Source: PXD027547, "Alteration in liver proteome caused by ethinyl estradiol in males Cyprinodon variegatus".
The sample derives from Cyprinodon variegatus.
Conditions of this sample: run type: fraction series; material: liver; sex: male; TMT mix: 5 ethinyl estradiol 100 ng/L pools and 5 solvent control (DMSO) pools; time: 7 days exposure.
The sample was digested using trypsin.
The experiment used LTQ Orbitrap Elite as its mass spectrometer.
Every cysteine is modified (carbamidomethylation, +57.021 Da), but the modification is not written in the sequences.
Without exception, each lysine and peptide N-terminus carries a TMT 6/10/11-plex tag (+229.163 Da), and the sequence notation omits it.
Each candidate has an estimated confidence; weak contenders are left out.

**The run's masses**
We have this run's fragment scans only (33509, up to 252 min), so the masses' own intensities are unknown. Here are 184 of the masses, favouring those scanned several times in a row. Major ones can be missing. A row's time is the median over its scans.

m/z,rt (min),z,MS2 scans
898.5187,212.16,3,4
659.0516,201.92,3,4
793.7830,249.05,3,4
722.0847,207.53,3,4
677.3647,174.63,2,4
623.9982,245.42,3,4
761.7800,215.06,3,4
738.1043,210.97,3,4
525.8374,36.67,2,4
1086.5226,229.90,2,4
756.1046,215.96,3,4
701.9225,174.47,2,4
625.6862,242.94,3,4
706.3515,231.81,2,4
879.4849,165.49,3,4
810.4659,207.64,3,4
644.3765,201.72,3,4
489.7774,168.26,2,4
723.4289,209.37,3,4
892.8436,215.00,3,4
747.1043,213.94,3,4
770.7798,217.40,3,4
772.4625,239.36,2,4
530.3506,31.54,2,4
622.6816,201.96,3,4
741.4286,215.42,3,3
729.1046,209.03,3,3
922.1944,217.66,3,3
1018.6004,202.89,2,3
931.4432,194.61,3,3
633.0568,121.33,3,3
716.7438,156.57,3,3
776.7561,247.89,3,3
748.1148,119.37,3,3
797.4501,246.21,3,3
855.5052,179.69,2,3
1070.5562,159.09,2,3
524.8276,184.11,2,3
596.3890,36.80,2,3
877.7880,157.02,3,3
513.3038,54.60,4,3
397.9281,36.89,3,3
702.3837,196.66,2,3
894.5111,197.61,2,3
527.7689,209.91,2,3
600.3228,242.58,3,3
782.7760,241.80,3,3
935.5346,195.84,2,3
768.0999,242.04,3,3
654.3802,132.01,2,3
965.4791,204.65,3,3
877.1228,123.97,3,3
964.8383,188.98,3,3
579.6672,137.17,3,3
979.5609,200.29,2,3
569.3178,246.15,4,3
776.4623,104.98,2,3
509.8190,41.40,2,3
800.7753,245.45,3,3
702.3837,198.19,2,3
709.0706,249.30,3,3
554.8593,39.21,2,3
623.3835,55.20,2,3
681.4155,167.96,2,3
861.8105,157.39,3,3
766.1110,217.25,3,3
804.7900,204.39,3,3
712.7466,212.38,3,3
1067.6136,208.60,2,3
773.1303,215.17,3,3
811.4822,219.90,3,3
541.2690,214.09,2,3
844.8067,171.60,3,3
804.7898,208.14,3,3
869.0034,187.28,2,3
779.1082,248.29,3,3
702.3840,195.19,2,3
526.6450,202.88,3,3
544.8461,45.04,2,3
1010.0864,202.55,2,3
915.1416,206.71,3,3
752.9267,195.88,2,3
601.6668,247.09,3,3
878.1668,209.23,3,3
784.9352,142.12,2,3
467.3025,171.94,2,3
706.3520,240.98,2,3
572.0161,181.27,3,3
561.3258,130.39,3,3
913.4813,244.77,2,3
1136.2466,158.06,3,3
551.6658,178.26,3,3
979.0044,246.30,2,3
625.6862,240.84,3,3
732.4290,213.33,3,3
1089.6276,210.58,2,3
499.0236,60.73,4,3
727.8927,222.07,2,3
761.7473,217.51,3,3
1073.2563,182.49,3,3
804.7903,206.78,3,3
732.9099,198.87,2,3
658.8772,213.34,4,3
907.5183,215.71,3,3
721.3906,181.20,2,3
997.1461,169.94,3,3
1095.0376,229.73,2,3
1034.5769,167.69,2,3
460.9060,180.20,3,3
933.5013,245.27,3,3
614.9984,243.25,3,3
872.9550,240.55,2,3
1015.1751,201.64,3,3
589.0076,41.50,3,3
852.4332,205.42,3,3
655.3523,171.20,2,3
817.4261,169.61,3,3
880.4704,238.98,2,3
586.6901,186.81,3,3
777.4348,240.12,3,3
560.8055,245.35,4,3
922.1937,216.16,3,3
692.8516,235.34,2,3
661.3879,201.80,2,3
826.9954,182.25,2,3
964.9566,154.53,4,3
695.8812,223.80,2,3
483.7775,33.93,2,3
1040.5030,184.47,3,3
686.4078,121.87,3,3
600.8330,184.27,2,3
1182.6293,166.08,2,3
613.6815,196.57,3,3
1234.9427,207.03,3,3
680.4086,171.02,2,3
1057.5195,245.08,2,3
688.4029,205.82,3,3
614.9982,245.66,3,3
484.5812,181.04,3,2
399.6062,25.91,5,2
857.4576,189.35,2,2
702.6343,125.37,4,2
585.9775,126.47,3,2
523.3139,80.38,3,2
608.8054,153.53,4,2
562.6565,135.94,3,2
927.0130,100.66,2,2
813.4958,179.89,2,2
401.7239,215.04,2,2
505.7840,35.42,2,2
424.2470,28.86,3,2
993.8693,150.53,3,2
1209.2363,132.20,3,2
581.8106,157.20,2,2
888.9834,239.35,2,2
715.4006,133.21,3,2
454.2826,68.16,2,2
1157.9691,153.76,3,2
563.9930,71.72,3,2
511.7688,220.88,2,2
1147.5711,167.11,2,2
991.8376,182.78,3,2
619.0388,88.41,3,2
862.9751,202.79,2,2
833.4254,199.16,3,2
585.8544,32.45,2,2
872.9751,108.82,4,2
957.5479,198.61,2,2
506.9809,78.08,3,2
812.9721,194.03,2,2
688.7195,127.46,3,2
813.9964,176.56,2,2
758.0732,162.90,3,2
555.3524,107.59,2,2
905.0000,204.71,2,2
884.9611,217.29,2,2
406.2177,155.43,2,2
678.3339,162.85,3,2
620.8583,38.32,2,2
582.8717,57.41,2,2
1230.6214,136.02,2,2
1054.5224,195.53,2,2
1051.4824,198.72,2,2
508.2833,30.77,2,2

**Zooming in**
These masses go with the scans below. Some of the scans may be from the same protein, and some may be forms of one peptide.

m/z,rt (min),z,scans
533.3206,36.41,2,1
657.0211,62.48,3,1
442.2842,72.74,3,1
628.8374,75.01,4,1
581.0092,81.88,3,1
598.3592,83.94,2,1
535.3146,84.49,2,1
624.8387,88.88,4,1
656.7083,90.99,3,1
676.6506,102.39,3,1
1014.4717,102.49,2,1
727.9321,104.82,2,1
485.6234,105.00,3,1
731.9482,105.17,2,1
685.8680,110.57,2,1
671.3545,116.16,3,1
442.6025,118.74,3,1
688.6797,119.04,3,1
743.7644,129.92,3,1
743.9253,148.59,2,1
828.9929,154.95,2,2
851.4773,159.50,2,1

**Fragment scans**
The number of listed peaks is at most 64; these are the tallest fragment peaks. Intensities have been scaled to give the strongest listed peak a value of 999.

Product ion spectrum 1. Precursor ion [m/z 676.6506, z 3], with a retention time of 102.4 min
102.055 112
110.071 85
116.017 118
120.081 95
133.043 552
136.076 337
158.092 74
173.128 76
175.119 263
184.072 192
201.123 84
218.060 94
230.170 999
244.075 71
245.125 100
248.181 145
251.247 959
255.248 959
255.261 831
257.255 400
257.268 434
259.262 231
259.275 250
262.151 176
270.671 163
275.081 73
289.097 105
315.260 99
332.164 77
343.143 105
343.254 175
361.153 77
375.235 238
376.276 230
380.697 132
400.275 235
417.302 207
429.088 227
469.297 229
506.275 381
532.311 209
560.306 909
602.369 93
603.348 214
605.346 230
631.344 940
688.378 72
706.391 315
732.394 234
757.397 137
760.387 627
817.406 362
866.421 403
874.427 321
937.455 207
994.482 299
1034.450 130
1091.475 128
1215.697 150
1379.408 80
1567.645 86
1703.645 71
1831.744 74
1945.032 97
Marked peaks:
- y1 +R, 175.119
- y2 +S, 262.151
- y3 +L, 375.235
- y4 +M, 506.275
- y5 +V, 605.346
- y6 +T, 706.391
- y7 +C, 866.421
- y8 +A, 937.455
- y9 +G, 994.482
- b1 +L, 343.254
- b2 +G, 400.275
- b3 +C, 560.306
- b4 +A, 631.344
- b5 +E, 760.387
- b6 +G, 817.406
- b7 +G, 874.427
- b8 +C, 1034.450
- b9 +G, 1091.475
- y1-NH3, 158.092
- y2-NH3, 245.125
- y6-H2O, 688.378
- a1, 315.260
- a3, 532.311
- a4, 603.348
- a5, 732.394
- int(TV-CO), 173.128
- int(TV), 201.123
- int(GC), 218.060
- int(GGC), 275.081
- int(GCA), 289.097
- int(TVM), 332.164
- int(CTV-H2O), 343.143
- int(CTV), 361.153
- imm. E, 102.055
- imm. C(cam), 133.043
- cleaved tag, 230.170
Leading candidate: LGCAEGGCGACTVMLSR
Probability: 0.99
Could also be: none
From: Xanthine dehydrogenase/oxidase (A0A3Q2CXN6)

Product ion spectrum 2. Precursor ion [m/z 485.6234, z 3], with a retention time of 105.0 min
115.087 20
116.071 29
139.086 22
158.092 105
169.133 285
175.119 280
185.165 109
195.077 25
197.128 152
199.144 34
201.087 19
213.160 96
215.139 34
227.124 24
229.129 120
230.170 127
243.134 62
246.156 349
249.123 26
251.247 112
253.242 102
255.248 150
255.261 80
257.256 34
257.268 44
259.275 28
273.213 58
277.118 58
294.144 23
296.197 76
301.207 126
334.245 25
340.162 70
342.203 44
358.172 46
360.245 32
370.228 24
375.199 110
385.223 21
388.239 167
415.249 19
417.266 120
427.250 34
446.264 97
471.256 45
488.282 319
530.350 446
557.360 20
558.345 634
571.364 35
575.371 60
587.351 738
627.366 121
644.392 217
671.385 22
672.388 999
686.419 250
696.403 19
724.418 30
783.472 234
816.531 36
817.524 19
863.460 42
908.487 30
Marked peaks:
- y1 +R, 175.119
- y2 +A, 246.156
- y3 +E, 375.199
- y4 +L, 488.282
- y5 +V, 587.351
- y6 +V, 686.419
- y7 +P, 783.472
- b1 +A, 301.207
- b2 +S, 388.239
- b4 +GL, 558.345
- b5 +N, 672.388
- y1-NH3, 158.092
- y2-NH3, 229.129
- y3-NH3, 358.172
- y4-NH3, 471.256
- b2-H2O, 370.228
- b3-H2O, 427.250
- a1, 273.213
- a2, 360.245
- a3, 417.266
- a4, 530.350
- a5, 644.392
- int(PV-CO), 169.133
- int(VL-CO), 185.165
- int(PV), 197.128
- int(VV), 199.144
- int(EA), 201.087
- int(VL), 213.160
- int(LE-CO), 215.139
- int(LE), 243.134
- int(PVV), 296.197
- int(VLE), 342.203
- cleaved tag, 230.170
Leading candidate: ASGLNPVVLEAR
Probability: 0.99
Could also be: none
From: monoamine oxidase (A0A3Q2CV34)

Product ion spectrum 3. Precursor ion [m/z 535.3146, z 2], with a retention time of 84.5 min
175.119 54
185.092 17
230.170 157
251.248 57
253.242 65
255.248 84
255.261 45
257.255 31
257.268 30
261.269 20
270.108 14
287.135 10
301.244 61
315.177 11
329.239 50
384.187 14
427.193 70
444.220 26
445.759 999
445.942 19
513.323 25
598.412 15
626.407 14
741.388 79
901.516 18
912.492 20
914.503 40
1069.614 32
Marked peaks:
- y1 +R, 175.119
- y4 +PGD, 444.220
- y7 +PSL, 741.388
- b1 +V, 329.239
- b3 +PS, 513.323
- b4 +L, 626.407
- y4-NH3, 427.193
- a1, 301.244
- a4, 598.412
- precursor, 1069.614
- cleaved tag, 230.170
Leading candidate: VPSLPGDR
Probability: 0.95
Could also be: none
From: Zgc:152830 (A0A3Q2CDE8)

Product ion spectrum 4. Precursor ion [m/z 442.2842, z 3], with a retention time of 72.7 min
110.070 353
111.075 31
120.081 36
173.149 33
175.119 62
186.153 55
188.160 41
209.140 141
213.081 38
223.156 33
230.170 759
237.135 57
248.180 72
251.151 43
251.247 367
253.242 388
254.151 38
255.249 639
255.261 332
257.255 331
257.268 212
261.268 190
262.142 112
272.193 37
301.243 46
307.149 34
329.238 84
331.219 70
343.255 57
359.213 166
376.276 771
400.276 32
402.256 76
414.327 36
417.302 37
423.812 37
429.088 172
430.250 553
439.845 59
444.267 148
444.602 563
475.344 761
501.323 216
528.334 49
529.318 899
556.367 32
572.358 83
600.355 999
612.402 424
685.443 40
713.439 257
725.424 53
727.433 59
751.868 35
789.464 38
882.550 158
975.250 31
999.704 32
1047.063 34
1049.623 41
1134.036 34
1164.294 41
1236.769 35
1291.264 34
Marked peaks:
- y1 +K, 376.276
- y2 +V, 475.344
- y3 +H, 612.402
- b1 +E, 359.213
- b2 +A, 430.250
- b3 +V, 529.318
- b4 +A, 600.355
- b5 +L, 713.439
- a1, 331.219
- a2, 402.256
- a3, 501.323
- a4, 572.358
- a5, 685.443
- int(HV-CO), 209.140
- int(LH-CO), 223.156
- int(HV), 237.135
- int(LH), 251.151
- imm. H, 110.070
- cleaved tag, 230.170
- imm. H isotope, 111.075
Leading candidate: EAVALHVK
Probability: 0.95
Could also be: none
From: Mitochondrial intermediate peptidase (A0A3Q2D239)

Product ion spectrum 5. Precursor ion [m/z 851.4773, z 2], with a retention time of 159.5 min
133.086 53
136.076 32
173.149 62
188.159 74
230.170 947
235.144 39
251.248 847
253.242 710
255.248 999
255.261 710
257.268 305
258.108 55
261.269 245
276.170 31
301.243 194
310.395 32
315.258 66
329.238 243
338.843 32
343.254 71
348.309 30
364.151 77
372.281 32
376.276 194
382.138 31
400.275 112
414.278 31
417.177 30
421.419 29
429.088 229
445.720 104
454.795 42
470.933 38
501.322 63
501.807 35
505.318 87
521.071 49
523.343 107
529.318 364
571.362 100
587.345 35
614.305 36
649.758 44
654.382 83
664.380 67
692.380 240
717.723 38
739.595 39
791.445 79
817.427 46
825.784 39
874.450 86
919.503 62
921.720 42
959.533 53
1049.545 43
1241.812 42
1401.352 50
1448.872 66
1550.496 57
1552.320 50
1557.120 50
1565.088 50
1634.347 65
Marked peaks:
- y1 +K, 376.276
- y2 +F, 523.343
- y3 +M, 654.382
- b1 +V, 329.238
- b2 +A, 400.275
- b3 +E, 529.318
- b4 +Y, 692.380
- b5 +V, 791.445
- b6 +Q, 919.503
- a1, 301.243
- a2, 372.281
- a3, 501.322
- int(AEY), 364.151
- imm. Y, 136.076
- cleaved tag, 230.170
Leading candidate: VAEYVQEMFK
Probability: 0.90
Could also be: none
From: Zgc:152830 (A0A3Q2CDE8)

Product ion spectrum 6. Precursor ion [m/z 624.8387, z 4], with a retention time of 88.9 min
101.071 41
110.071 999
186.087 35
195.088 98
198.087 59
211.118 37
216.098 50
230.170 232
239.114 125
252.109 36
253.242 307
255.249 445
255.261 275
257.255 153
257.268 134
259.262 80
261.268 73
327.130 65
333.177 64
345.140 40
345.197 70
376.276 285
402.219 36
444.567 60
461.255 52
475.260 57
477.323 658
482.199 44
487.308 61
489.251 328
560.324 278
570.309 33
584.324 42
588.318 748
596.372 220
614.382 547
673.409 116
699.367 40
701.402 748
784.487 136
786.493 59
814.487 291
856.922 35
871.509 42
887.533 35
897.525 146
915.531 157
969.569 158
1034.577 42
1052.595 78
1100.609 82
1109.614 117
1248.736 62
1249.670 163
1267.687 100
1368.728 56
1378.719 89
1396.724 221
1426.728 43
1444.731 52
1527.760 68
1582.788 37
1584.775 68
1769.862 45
Marked peaks:
- y1 +K, 376.276
- y2 +T, 477.323
- y3 +H, 614.382
- y5 +GL, 784.487
- y7 +GQ, 969.569
- y8 +M, 1100.609
- y12, 1444.731
- b1 +D, 345.197
- b2 +G, 402.219
- b3 +S, 489.251
- b4 +V, 588.318
- b5 +L, 701.402
- b6 +L, 814.487
- b7 +T, 915.531
- b8 +H, 1052.595
- b9 +G, 1109.614
- b11 +GT, 1267.687
- b12 +E, 1396.724
- b13 +M, 1527.760
- b14 +G, 1584.775
- b15²⁺ +Q, 856.922
- b16 +G, 1769.862
- y3-H2O, 596.372
- y12-H2O, 1426.728
- b4-H2O, 570.309
- b7-H2O, 897.525
- b8-H2O, 1034.577
- b11-H2O, 1249.670
- b12-H2O, 1378.719
- a3, 461.255
- a4, 560.324
- a5, 673.409
- a6, 786.493
- a12, 1368.728
- int(GQ), 186.087
- int(HG), 195.088
- int(GGT-H2O), 198.087
- int(TH-CO), 211.118
- int(GGT), 216.098
- int(TH), 239.114
- int(HGG), 252.109
- int(GGTE), 345.140
- imm. Q, 101.071
- imm. H, 110.071
- cleaved tag, 230.170
Leading candidate: DGSVLLTHGGTEMGQGLHTK
Probability: 0.99
Could also be: none
From: Xanthine dehydrogenase/oxidase (A0A3Q2CXN6)

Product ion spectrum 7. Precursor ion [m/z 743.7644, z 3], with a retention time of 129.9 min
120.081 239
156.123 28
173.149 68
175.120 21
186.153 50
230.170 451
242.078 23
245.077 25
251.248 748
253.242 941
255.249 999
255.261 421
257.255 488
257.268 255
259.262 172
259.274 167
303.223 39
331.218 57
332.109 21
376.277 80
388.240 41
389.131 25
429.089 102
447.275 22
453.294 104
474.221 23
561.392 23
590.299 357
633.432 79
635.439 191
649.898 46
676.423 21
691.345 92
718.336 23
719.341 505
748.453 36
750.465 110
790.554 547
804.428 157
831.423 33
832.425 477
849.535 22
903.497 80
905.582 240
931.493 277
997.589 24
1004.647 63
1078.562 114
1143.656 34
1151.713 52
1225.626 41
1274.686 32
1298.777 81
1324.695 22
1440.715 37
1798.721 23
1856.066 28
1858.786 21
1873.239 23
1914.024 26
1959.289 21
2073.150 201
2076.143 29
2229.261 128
Marked peaks:
- y1 +K, 376.277
- y3 +GK, 790.554
- y4 +N[Deamidated], 905.582
- y4²⁺, 453.294
- y5 +V, 1004.647
- y6 +F, 1151.713
- y7 +F, 1298.777
- y7²⁺, 649.898
- b1 +T, 331.218
- b2 +G, 388.240
- b4 +SD, 590.299
- b5 +E, 719.341
- b6 +L, 832.425
- b7 +V, 931.493
- b8 +F, 1078.562
- b9 +F, 1225.626
- b10 +V, 1324.695
- a1, 303.223
- a3, 447.275
- a5, 691.345
- a6, 804.428
- a7, 903.497
- precursor, 2229.261
- int(SDE), 332.109
- int(GSDE), 389.131
- imm. F, 120.081
- cleaved tag, 230.170
Leading candidate: TGSDELVFFVN[Deamidated]GKK
Probability: 0.99
Could also be: none
From: Xanthine dehydrogenase/oxidase (A0A3Q2CXN6)

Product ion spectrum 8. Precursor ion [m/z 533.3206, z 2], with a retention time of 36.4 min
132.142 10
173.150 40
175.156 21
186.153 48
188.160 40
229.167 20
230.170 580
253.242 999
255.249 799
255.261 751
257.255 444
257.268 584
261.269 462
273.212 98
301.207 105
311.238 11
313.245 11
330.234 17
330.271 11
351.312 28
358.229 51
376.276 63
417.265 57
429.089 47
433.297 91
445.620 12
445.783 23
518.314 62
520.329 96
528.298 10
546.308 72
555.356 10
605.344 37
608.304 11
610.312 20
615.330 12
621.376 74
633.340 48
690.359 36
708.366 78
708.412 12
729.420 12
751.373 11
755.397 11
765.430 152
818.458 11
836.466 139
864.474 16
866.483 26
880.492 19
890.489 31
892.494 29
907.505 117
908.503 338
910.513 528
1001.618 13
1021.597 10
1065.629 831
Marked peaks:
- y1 +K, 376.276
- y2 +G, 433.297
- y3 +S, 520.329
- y4 +T, 621.376
- y5 +S, 708.412
- y6 +G, 765.430
- b1 +A, 301.207
- b2 +G, 358.229
- b4 +ST, 546.308
- b5 +S, 633.340
- b6 +G, 690.359
- b4-H2O, 528.298
- b5-H2O, 615.330
- a1, 273.212
- a2, 330.234
- a3, 417.265
- a4, 518.314
- a5, 605.344
- precursor, 1065.629
- cleaved tag, 230.170
Leading candidate: AGSTSGK
Probability: 0.90
Could also be: none
From: Transmembrane protein 97 (A0A3Q2C9M9)

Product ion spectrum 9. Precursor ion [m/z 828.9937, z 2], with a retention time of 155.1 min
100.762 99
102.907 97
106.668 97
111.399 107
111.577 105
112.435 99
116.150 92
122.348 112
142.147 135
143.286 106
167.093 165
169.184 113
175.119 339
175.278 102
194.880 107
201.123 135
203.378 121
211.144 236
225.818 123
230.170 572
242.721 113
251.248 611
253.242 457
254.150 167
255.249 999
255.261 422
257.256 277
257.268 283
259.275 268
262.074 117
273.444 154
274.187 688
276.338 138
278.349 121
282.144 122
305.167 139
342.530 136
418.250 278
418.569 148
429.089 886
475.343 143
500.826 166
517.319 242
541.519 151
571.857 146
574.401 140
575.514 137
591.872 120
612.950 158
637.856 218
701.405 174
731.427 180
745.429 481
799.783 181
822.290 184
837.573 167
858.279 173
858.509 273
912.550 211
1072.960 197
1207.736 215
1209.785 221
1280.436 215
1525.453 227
Marked peaks:
- y1 +R, 175.119
- y2 +V, 274.187
- y8, 912.550
- b2 +ST, 418.250
- b3 +V, 517.319
- b5 +LD, 745.429
- b6 +L, 858.509
- cleaved tag, 230.170
Leading candidate: STVLDLPLVTDVR
Probability: 0.99
Could also be: none
From: Non-muscle caldesmon-like (A0A3Q2DRJ0)

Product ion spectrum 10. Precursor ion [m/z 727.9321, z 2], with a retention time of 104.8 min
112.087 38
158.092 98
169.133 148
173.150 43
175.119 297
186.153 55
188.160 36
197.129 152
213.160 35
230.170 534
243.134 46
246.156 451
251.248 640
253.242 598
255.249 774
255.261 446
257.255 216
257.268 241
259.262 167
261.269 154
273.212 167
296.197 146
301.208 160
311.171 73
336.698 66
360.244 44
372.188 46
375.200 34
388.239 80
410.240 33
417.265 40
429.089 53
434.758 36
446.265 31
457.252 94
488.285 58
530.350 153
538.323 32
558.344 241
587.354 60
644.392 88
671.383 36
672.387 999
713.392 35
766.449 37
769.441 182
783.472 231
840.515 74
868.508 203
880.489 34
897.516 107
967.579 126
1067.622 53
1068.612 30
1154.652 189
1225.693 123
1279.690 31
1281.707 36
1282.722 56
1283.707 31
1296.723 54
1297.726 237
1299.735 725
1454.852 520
The same neutral mass as scan 2, at another charge and at about the same time. Recurring here: scan 2's b4, b5, y1, y2, y3, y4, y5 and y7.
Marked peaks:
- y1 +R, 175.119
- y2 +A, 246.156
- y3 +E, 375.200
- y4 +L, 488.285
- y5 +V, 587.354
- y7 +PV, 783.472
- y8 +N, 897.516
- y10 +GL, 1067.622
- y11 +S, 1154.652
- b1 +A, 301.208
- b2 +S, 388.239
- b4 +GL, 558.344
- b5 +N, 672.387
- b6 +P, 769.441
- b7 +V, 868.508
- b8 +V, 967.579
- y1-NH3, 158.092
- y7-NH3, 766.449
- y8-NH3, 880.489
- a1, 273.212
- a2, 360.244
- a3, 417.265
- a4, 530.350
- a5, 644.392
- a7, 840.515
- precursor, 1454.852
- int(PVV), 296.197
- int(NPV), 311.171
- int(SGLN), 372.188
- int(NPVV), 410.240
- int(PVVLE), 538.323
- imm. R-NH3, 112.087
- cleaved tag, 230.170
Leading candidate: ASGLNPVVLEAR
Probability: 0.99
Could also be: none
From: monoamine oxidase (A0A3Q2CV34)

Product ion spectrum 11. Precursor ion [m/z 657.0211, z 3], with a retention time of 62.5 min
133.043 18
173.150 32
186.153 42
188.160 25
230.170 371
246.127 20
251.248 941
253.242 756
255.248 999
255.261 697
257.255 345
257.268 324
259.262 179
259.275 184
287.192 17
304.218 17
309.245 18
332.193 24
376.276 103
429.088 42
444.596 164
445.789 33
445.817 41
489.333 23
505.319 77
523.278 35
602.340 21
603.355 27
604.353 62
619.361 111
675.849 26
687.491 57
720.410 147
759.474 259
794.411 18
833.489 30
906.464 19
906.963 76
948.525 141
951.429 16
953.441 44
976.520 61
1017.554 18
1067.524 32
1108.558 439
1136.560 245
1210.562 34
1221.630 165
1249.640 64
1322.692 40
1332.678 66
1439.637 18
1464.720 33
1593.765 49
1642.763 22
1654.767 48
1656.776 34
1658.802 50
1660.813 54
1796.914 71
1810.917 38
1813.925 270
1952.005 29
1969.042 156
Marked peaks:
- y1 +K, 376.276
- y2 +E, 505.319
- y3 +N, 619.361
- y4 +T, 720.410
- y5 +L, 833.489
- y8 +GCC, 1210.562
- b1 +G, 287.192
- b3 +KD, 759.474
- b5 +GC, 976.520
- b6 +C, 1136.560
- b7 +L, 1249.640
- b8²⁺ +T, 675.849
- b9 +N, 1464.720
- b10 +E, 1593.765
- y3-NH3, 602.340
- b8-H2O, 1332.678
- a6, 1108.558
- precursor, 1969.042
- imm. C(cam), 133.043
- cleaved tag, 230.170
Leading candidate: GKDGCCLTNEK
Probability: 0.99
Could also be: none
From: Xanthine dehydrogenase/oxidase (A0A3Q2CXN6)

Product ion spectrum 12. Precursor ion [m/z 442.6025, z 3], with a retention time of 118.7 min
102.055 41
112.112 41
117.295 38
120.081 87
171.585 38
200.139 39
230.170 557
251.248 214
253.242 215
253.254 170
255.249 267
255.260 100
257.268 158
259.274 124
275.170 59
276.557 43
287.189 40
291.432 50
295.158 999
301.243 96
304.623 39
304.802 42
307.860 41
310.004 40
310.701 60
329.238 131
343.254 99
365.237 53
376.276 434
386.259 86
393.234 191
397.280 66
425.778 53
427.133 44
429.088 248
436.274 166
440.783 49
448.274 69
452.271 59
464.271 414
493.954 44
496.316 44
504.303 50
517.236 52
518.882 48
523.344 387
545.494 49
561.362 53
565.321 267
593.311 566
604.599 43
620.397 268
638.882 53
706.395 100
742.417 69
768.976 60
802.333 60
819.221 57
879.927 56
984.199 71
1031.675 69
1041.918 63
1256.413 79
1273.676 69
Marked peaks:
- y1 +K, 376.276
- y2 +F, 523.344
- y3 +P, 620.397
- y3²⁺, 310.701
- b1 +Y, 393.234
- b2 +A, 464.271
- b3 +E, 593.311
- b4 +I, 706.395
- a1, 365.237
- a2, 436.274
- a3, 565.321
- imm. E, 102.055
- imm. F, 120.081
- cleaved tag, 230.170
Leading candidate: YAEIPFK
Probability: 0.98
Could also be: none
From: 4-hydroxy-2-oxoglutarate aldolase, mitochondrial (A0A3Q2CAN0)

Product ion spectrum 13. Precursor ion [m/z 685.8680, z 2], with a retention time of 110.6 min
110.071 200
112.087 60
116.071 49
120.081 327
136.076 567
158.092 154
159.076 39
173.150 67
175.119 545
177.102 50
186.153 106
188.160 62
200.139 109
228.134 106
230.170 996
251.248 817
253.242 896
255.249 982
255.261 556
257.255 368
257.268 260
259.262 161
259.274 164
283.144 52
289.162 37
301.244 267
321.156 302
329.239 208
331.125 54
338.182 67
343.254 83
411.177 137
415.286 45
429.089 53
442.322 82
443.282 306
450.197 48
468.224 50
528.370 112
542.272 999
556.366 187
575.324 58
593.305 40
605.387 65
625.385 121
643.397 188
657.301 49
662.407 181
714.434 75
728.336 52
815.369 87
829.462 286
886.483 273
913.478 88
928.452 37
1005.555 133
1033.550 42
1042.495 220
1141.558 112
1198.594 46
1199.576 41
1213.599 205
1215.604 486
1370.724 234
Marked peaks:
- y1 +R, 175.119
- y2 +Y, 338.182
- y4 +GF, 542.272
- y5 +N[Deamidated], 657.301
- y6 +A, 728.336
- y7 +S, 815.369
- y8 +L, 928.452
- y9 +N, 1042.495
- b1 +V, 329.239
- b2 +N, 443.282
- b3 +L, 556.366
- b4 +S, 643.397
- b5 +A, 714.434
- b6 +N[Deamidated], 829.462
- b7 +G, 886.483
- b8 +F, 1033.550
- y1-NH3, 158.092
- y2-NH3, 321.156
- y3-NH3, 468.224
- b4-H2O, 625.385
- a1, 301.244
- a2, 415.286
- a3, 528.370
- a8, 1005.555
- precursor, 1370.724
- int(SA), 159.076
- int(NL-CO), 200.139
- int(NL), 228.134
- int(SAN[Deamidated]G), 331.125
- imm. R-NH3, 112.087
- imm. F, 120.081
- imm. Y, 136.076
- cleaved tag, 230.170
Leading candidate: VNLSAN[Deamidated]GFYR
Probability: 0.99
Could also be: none
From: Xanthine dehydrogenase/oxidase (A0A3Q2CXN6)

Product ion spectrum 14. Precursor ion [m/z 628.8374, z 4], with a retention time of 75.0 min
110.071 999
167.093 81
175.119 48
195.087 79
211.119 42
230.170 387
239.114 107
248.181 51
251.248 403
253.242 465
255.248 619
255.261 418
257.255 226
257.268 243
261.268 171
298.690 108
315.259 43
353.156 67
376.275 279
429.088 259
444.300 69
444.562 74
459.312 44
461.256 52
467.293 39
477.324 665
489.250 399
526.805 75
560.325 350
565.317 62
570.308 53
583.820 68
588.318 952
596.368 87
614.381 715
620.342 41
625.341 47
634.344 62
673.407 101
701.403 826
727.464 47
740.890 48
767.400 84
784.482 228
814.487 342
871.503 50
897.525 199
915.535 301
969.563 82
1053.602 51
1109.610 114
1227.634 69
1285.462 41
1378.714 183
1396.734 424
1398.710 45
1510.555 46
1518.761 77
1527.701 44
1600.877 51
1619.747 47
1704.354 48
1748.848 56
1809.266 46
Against scan 6, this peptide measures about 15.99 Da heavier. Shared peaks include that scan's b7, b9, b12, y1, y2, y3, y5 and y7.
Marked peaks:
- y1 +K, 376.275
- y2 +T, 477.324
- y3 +H, 614.381
- y4 +L, 727.464
- y5 +G, 784.482
- y7 +GQ, 969.563
- b3 +DGS, 489.250
- b4 +V, 588.318
- b5 +L, 701.403
- b6 +L, 814.487
- b7 +T, 915.535
- b8²⁺ +H, 526.805
- b9 +G, 1109.610
- b10²⁺ +G, 583.820
- b11²⁺ +T, 634.344
- b12 +E, 1396.734
- y2-H2O, 459.312
- y3-H2O, 596.368
- y3-H2O²⁺, 298.690
- y9-H2O, 1227.634
- b4-H2O, 570.308
- b7-H2O, 897.525
- b11-H2O²⁺, 625.341
- b12-H2O, 1378.714
- a3, 461.256
- a4, 560.325
- a5, 673.407
- int(HG-CO), 167.093
- int(HG), 195.087
- int(TH-CO), 211.119
- int(TH), 239.114
- int(THGG), 353.156
- imm. H, 110.071
- cleaved tag, 230.170
Leading candidate: DGSVLLTHGGTEM[Oxidation]GQGLHTK
Probability: 0.99
Could also be: none
From: Xanthine dehydrogenase/oxidase (A0A3Q2CXN6)

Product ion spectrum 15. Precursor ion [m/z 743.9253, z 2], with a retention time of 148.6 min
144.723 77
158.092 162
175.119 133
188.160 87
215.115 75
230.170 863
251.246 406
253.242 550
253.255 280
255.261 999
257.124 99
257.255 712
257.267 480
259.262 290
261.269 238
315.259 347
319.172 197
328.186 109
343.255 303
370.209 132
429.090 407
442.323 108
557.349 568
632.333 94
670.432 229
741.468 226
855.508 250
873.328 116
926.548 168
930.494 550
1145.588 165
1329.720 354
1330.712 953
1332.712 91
Marked peaks:
- y1 +R, 175.119
- y3 +SG, 319.172
- y6 +ALE, 632.333
- y9 +LAN, 930.494
- b1 +L, 343.255
- b2 +V, 442.323
- b3 +D, 557.349
- b4 +L, 670.432
- b5 +A, 741.468
- b6 +N, 855.508
- b7 +A, 926.548
- y1-NH3, 158.092
- y2-NH3, 215.115
- a1, 315.259
- int(ANA), 257.124
- int(VDL), 328.186
- int(LANA), 370.209
- cleaved tag, 230.170
Leading candidate: LVDLANALESGR
Probability: 0.99
Could also be: none
From: Zgc:152830 (A0A3Q2CDE8)

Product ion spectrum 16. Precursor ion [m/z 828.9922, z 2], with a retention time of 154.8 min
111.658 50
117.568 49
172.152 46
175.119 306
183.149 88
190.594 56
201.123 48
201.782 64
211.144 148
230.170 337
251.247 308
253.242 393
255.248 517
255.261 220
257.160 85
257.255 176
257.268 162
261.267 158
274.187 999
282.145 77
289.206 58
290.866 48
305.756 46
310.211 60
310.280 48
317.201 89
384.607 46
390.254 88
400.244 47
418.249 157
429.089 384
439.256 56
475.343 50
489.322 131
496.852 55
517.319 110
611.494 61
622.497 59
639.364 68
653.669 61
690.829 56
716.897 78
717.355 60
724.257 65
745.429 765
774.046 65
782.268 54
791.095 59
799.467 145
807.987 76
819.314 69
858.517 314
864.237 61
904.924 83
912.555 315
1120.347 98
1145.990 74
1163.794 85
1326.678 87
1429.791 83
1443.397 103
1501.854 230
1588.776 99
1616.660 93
Same precursor as scan 9 and at about the same time. Recurring here: scan 9's b2, b3, b5, b6, y1, y2 and y8.
Marked peaks:
- y1 +R, 175.119
- y2 +V, 274.187
- y7, 799.467
- y8 +L, 912.555
- b1 +S, 317.201
- b2 +T, 418.249
- b3 +V, 517.319
- b5 +LD, 745.429
- b6 +L, 858.517
- y2-NH3, 257.160
- a1, 289.206
- a2, 390.254
- a3, 489.322
- int(PLV), 310.211
- int(LDLP), 439.256
- cleaved tag, 230.170
Leading candidate: STVLDLPLVTDVR
Probability: 0.99
Could also be: none
From: Non-muscle caldesmon-like (A0A3Q2DRJ0)

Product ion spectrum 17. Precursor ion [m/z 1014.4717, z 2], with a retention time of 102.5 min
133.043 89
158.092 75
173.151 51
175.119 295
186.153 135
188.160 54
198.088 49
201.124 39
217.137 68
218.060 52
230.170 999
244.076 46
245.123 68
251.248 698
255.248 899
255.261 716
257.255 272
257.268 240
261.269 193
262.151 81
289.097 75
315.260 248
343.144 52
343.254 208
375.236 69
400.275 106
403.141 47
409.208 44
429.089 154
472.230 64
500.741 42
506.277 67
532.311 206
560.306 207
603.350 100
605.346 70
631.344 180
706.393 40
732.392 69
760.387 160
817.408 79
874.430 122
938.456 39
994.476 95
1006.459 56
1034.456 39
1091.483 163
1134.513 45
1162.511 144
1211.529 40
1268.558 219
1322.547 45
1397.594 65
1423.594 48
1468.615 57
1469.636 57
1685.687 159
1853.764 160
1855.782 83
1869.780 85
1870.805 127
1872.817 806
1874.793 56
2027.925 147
Same neutral mass as scan 1, at another charge and at about the same time. The peaks in common include that scan's b9, y1, y2, y3, y4, y5, y6 and y9.
Marked peaks:
- y1 +R, 175.119
- y2 +S, 262.151
- y3 +L, 375.236
- y4 +M, 506.277
- y5 +V, 605.346
- y6 +T, 706.393
- y9 +GAC, 994.476
- y11 +GC, 1211.529
- y12 +G, 1268.558
- y13 +E, 1397.594
- y16 +GCA, 1685.687
- b1 +L, 343.254
- b2 +G, 400.275
- b3 +C, 560.306
- b4 +A, 631.344
- b5 +E, 760.387
- b6 +G, 817.408
- b7 +G, 874.430
- b8 +C, 1034.456
- b9 +G, 1091.483
- b10 +A, 1162.511
- b11 +C, 1322.547
- b12 +T, 1423.594
- y1-NH3, 158.092
- y2-NH3, 245.123
- a1, 315.260
- a3, 532.311
- a4, 603.350
- a5, 732.392
- a8, 1006.459
- precursor, 2027.925
- int(GCA), 289.097
- imm. C(cam), 133.043
- cleaved tag, 230.170
Leading candidate: LGCAEGGCGACTVMLSR
Probability: 0.99
Could also be: none
From: Xanthine dehydrogenase/oxidase (A0A3Q2CXN6)

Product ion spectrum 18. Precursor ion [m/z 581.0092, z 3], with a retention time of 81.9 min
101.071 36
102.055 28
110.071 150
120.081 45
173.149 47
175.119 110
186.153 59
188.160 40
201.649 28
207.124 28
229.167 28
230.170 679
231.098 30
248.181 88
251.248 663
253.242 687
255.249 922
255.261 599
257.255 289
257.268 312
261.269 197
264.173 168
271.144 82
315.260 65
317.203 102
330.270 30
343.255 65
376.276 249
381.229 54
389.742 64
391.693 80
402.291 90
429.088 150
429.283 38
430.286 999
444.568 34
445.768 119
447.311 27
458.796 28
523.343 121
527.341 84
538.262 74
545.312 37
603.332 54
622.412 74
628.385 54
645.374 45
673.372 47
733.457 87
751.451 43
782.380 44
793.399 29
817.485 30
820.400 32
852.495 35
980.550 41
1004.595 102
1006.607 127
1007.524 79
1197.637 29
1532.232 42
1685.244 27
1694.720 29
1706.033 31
Marked peaks:
- y1 +K, 376.276
- y2 +F, 523.343
- y3 +V, 622.412
- y4 +E, 751.451
- y5 +T, 852.495
- y6 +Q, 980.550
- b1 +S, 317.203
- b2 +L, 430.286
- b3 +P, 527.341
- b5²⁺ +PH, 381.229
- y8-NH3, 1197.637
- a2, 402.291
- imm. Q, 101.071
- imm. E, 102.055
- imm. H, 110.071
- imm. F, 120.081
- cleaved tag, 230.170
Leading candidate: SLPPHQTEVFK
Probability: 0.99
Could also be: none
From: Xanthine dehydrogenase/oxidase (A0A3Q2CXN6)

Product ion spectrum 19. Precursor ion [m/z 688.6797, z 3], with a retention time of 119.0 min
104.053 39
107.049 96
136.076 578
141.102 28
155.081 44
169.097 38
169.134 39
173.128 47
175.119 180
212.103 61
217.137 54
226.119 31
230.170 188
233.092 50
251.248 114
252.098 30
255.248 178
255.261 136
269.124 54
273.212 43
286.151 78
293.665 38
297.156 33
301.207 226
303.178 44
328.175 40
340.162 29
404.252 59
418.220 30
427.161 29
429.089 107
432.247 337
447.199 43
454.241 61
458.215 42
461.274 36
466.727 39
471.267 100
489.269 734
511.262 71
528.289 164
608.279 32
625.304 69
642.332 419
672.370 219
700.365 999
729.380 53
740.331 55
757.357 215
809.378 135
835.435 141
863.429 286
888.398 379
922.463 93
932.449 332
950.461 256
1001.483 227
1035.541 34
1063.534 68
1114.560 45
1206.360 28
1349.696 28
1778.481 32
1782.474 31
Marked peaks:
- y1 +R, 175.119
- y2 +Q, 303.178
- y4 +PA, 471.267
- y5 +G, 528.289
- y6 +N, 642.332
- y7 +D, 757.357
- y8 +M, 888.398
- y9 +I, 1001.483
- y10 +I, 1114.560
- b1 +A, 301.207
- b2 +M, 432.247
- b3 +G, 489.269
- b5 +PN, 700.365
- b6 +Y, 863.429
- b7 +S, 950.461
- y2-NH3, 286.151
- y4-NH3, 454.241
- y5-NH3, 511.262
- y6-NH3, 625.304
- y7-NH3, 740.331
- b7-H2O, 932.449
- a1, 273.212
- a2, 404.252
- a3, 461.274
- a5, 672.370
- a6, 835.435
- a7, 922.463
- int(PA-CO), 141.102
- int(GP), 155.081
- int(PA), 169.097
- int(PN), 212.103
- int(GPA), 226.119
- int(GPN), 269.124
- int(PAQ), 297.156
- int(NGPA), 340.162
- imm. M, 104.053
- imm. Y, 136.076
- cleaved tag, 230.170
Leading candidate: AMGPNYSIIMDNGPAQR
Probability: 0.99
Could also be: none
From: Zgc:152830 (A0A3Q2CDE8)

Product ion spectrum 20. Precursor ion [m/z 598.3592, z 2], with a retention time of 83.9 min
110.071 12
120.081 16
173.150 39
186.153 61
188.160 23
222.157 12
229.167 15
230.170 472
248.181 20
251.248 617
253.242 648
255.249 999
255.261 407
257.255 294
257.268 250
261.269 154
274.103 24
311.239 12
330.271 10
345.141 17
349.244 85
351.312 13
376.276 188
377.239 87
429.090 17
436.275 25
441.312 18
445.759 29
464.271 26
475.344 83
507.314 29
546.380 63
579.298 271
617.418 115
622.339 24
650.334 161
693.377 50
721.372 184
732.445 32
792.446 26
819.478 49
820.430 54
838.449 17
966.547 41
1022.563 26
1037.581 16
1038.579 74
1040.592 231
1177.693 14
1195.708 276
Marked peaks:
- y1 +K, 376.276
- y2 +V, 475.344
- y3 +A, 546.380
- y4 +A, 617.418
- y5 +D, 732.445
- y6 +S, 819.478
- b1 +F, 377.239
- b2 +S, 464.271
- b3 +D, 579.298
- b4 +A, 650.334
- b5 +A, 721.372
- a1, 349.244
- a2, 436.275
- a4, 622.339
- a5, 693.377
- precursor, 1195.708
- int(SDA), 274.103
- int(SDAA), 345.141
- imm. F, 120.081
- cleaved tag, 230.170
Leading candidate: FSDAAVK
Probability: 0.99
Could also be: none
From: Zgc:152830 (A0A3Q2CDE8)

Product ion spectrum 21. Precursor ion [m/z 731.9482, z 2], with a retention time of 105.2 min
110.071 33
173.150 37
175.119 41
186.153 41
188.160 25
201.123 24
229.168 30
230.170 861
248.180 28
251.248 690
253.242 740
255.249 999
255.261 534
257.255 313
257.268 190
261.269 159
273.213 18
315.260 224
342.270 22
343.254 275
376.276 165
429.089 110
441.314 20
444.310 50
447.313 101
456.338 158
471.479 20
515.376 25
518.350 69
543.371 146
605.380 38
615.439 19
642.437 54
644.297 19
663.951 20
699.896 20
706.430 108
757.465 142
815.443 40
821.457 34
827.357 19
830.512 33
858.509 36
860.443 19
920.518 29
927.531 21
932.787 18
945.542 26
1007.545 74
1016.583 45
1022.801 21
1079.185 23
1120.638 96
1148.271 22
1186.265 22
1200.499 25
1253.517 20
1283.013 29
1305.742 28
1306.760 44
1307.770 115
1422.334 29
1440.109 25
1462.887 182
Marked peaks:
- y1 +K, 376.276
- y2 +A, 447.313
- y3 +A, 518.350
- y4 +S, 605.380
- y5 +T, 706.430
- y6 +D, 821.457
- y7 +V, 920.518
- y9 +LS, 1120.638
- b1 +I, 343.254
- b2 +L, 456.338
- b3 +S, 543.371
- b4 +V, 642.437
- b5 +D, 757.465
- b6 +T, 858.509
- b7 +S, 945.542
- b8 +A, 1016.583
- b7-H2O, 927.531
- a1, 315.260
- a3, 515.376
- a6, 830.512
- precursor, 1462.887
- cleaved tag, 230.170
Leading candidate: ILSVDTSAAK
Probability: 0.99
Could also be: none
From: Xanthine dehydrogenase/oxidase (A0A3Q2CXN6)

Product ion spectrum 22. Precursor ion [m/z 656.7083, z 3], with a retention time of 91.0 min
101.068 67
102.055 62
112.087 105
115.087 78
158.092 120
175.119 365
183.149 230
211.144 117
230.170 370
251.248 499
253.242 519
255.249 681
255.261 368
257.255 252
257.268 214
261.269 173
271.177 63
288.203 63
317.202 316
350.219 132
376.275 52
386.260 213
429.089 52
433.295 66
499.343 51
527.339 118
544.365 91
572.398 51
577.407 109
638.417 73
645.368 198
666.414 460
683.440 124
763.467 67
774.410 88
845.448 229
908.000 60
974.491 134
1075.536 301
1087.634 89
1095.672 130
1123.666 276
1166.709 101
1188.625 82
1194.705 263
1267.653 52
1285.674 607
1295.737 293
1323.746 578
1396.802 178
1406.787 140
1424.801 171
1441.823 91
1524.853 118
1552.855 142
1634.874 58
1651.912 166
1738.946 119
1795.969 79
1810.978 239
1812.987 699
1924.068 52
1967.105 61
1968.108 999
Marked peaks:
- y1 +R, 175.119
- y2 +L, 288.203
- y5 +TQQ, 645.368
- y6 +E, 774.410
- y7 +A, 845.448
- y8 +E, 974.491
- y9 +T, 1075.536
- y10 +L, 1188.625
- y11 +P, 1285.674
- y14 +PLR, 1651.912
- b1 +S, 317.202
- b3 +PL, 527.339
- b4 +R, 683.440
- b8, 1123.666
- b9 +A, 1194.705
- b10 +E, 1323.746
- b11 +T, 1424.801
- b12 +Q, 1552.855
- y1-NH3, 158.092
- y2-NH3, 271.177
- y11-H2O, 1267.653
- y14-NH3, 1634.874
- b4-NH3, 666.414
- b5-NH3, 763.467
- b11-H2O, 1406.787
- a2, 386.260
- a3, 499.343
- a8, 1095.672
- a9, 1166.709
- a11, 1396.802
- a12, 1524.853
- precursor, 1968.108
- int(PL-CO), 183.149
- int(PL), 211.144
- imm. E, 102.055
- imm. R-NH3, 112.087
- cleaved tag, 230.170
Leading candidate: SPLRPLTEAETQQLR
Probability: 0.99
Could also be: none
From: 4-hydroxy-2-oxoglutarate aldolase, mitochondrial (A0A3Q2CAN0)

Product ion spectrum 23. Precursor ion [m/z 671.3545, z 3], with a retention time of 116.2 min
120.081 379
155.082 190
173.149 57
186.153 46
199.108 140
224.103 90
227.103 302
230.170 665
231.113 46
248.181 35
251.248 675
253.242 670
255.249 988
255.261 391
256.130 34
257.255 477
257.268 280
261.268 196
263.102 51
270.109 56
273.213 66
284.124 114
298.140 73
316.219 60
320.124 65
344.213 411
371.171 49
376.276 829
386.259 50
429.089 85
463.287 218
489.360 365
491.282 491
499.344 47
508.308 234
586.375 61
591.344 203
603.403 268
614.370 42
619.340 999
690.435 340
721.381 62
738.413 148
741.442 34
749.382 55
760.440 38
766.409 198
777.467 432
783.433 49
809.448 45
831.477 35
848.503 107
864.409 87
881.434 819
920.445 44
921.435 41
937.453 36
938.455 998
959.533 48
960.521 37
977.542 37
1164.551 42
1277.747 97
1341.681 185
Marked peaks: nothing assigned
Leading candidate: unknown

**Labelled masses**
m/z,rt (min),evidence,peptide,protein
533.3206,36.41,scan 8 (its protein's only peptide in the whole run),AGSTSGK,Transmembrane protein 97 (A0A3Q2C9M9) (rests on one peptide)
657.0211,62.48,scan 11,GKDGCCLTNEK,Xanthine dehydrogenase/oxidase (A0A3Q2CXN6)
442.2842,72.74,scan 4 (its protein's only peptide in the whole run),EAVALHVK,Mitochondrial intermediate peptidase (A0A3Q2D239) (rests on one peptide)
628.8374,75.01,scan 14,DGSVLLTHGGTEM[Oxidation]GQGLHTK,Xanthine dehydrogenase/oxidase (A0A3Q2CXN6)
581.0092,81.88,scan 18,SLPPHQTEVFK,Xanthine dehydrogenase/oxidase (A0A3Q2CXN6)
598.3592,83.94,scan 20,FSDAAVK,Zgc:152830 (A0A3Q2CDE8)
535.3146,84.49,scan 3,VPSLPGDR,Zgc:152830 (A0A3Q2CDE8)
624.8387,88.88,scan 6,DGSVLLTHGGTEMGQGLHTK,Xanthine dehydrogenase/oxidase (A0A3Q2CXN6)
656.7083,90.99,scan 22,SPLRPLTEAETQQLR,"4-hydroxy-2-oxoglutarate aldolase, mitochondrial (A0A3Q2CAN0)"
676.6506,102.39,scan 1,LGCAEGGCGACTVMLSR,Xanthine dehydrogenase/oxidase (A0A3Q2CXN6)
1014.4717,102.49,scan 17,LGCAEGGCGACTVMLSR,Xanthine dehydrogenase/oxidase (A0A3Q2CXN6)
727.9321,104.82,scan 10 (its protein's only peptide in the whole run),ASGLNPVVLEAR,monoamine oxidase (A0A3Q2CV34) (rests on one peptide)
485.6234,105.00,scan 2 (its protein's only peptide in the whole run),ASGLNPVVLEAR,monoamine oxidase (A0A3Q2CV34) (rests on one peptide)
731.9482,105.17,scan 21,ILSVDTSAAK,Xanthine dehydrogenase/oxidase (A0A3Q2CXN6)
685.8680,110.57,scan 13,VNLSAN[Deamidated]GFYR,Xanthine dehydrogenase/oxidase (A0A3Q2CXN6)
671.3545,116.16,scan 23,no label,-
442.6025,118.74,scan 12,YAEIPFK,"4-hydroxy-2-oxoglutarate aldolase, mitochondrial (A0A3Q2CAN0)"
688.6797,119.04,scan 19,AMGPNYSIIMDNGPAQR,Zgc:152830 (A0A3Q2CDE8)
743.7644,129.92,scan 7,TGSDELVFFVN[Deamidated]GKK,Xanthine dehydrogenase/oxidase (A0A3Q2CXN6)
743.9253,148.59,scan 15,LVDLANALESGR,Zgc:152830 (A0A3Q2CDE8)
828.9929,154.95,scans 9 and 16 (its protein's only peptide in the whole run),STVLDLPLVTDVR,Non-muscle caldesmon-like (A0A3Q2DRJ0) (rests on one peptide)
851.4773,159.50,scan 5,VAEYVQEMFK,Zgc:152830 (A0A3Q2CDE8)

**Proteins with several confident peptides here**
- Scans 1, 6, 7, 11, 13, 14, 17, 18 and 21: 7 peptides of Xanthine dehydrogenase/oxidase (A0A3Q2CXN6). These scans cover residues 12-25, 52-68, 185-195, 336-346, 634-643, 1043-1062 and 1142-1151 of its 1346 residues.
- Scans 3, 5, 15, 19 and 20: 5 peptides of Zgc:152830 (A0A3Q2CDE8). These scans cover residues 62-69, 88-94, 166-177, 196-205 and 386-402 of its 517 residues.
- Scans 12 and 22: 2 peptides of 4-hydroxy-2-oxoglutarate aldolase, mitochondrial (A0A3Q2CAN0). These scans cover residues 66-72 and 298-312 of its 321 residues.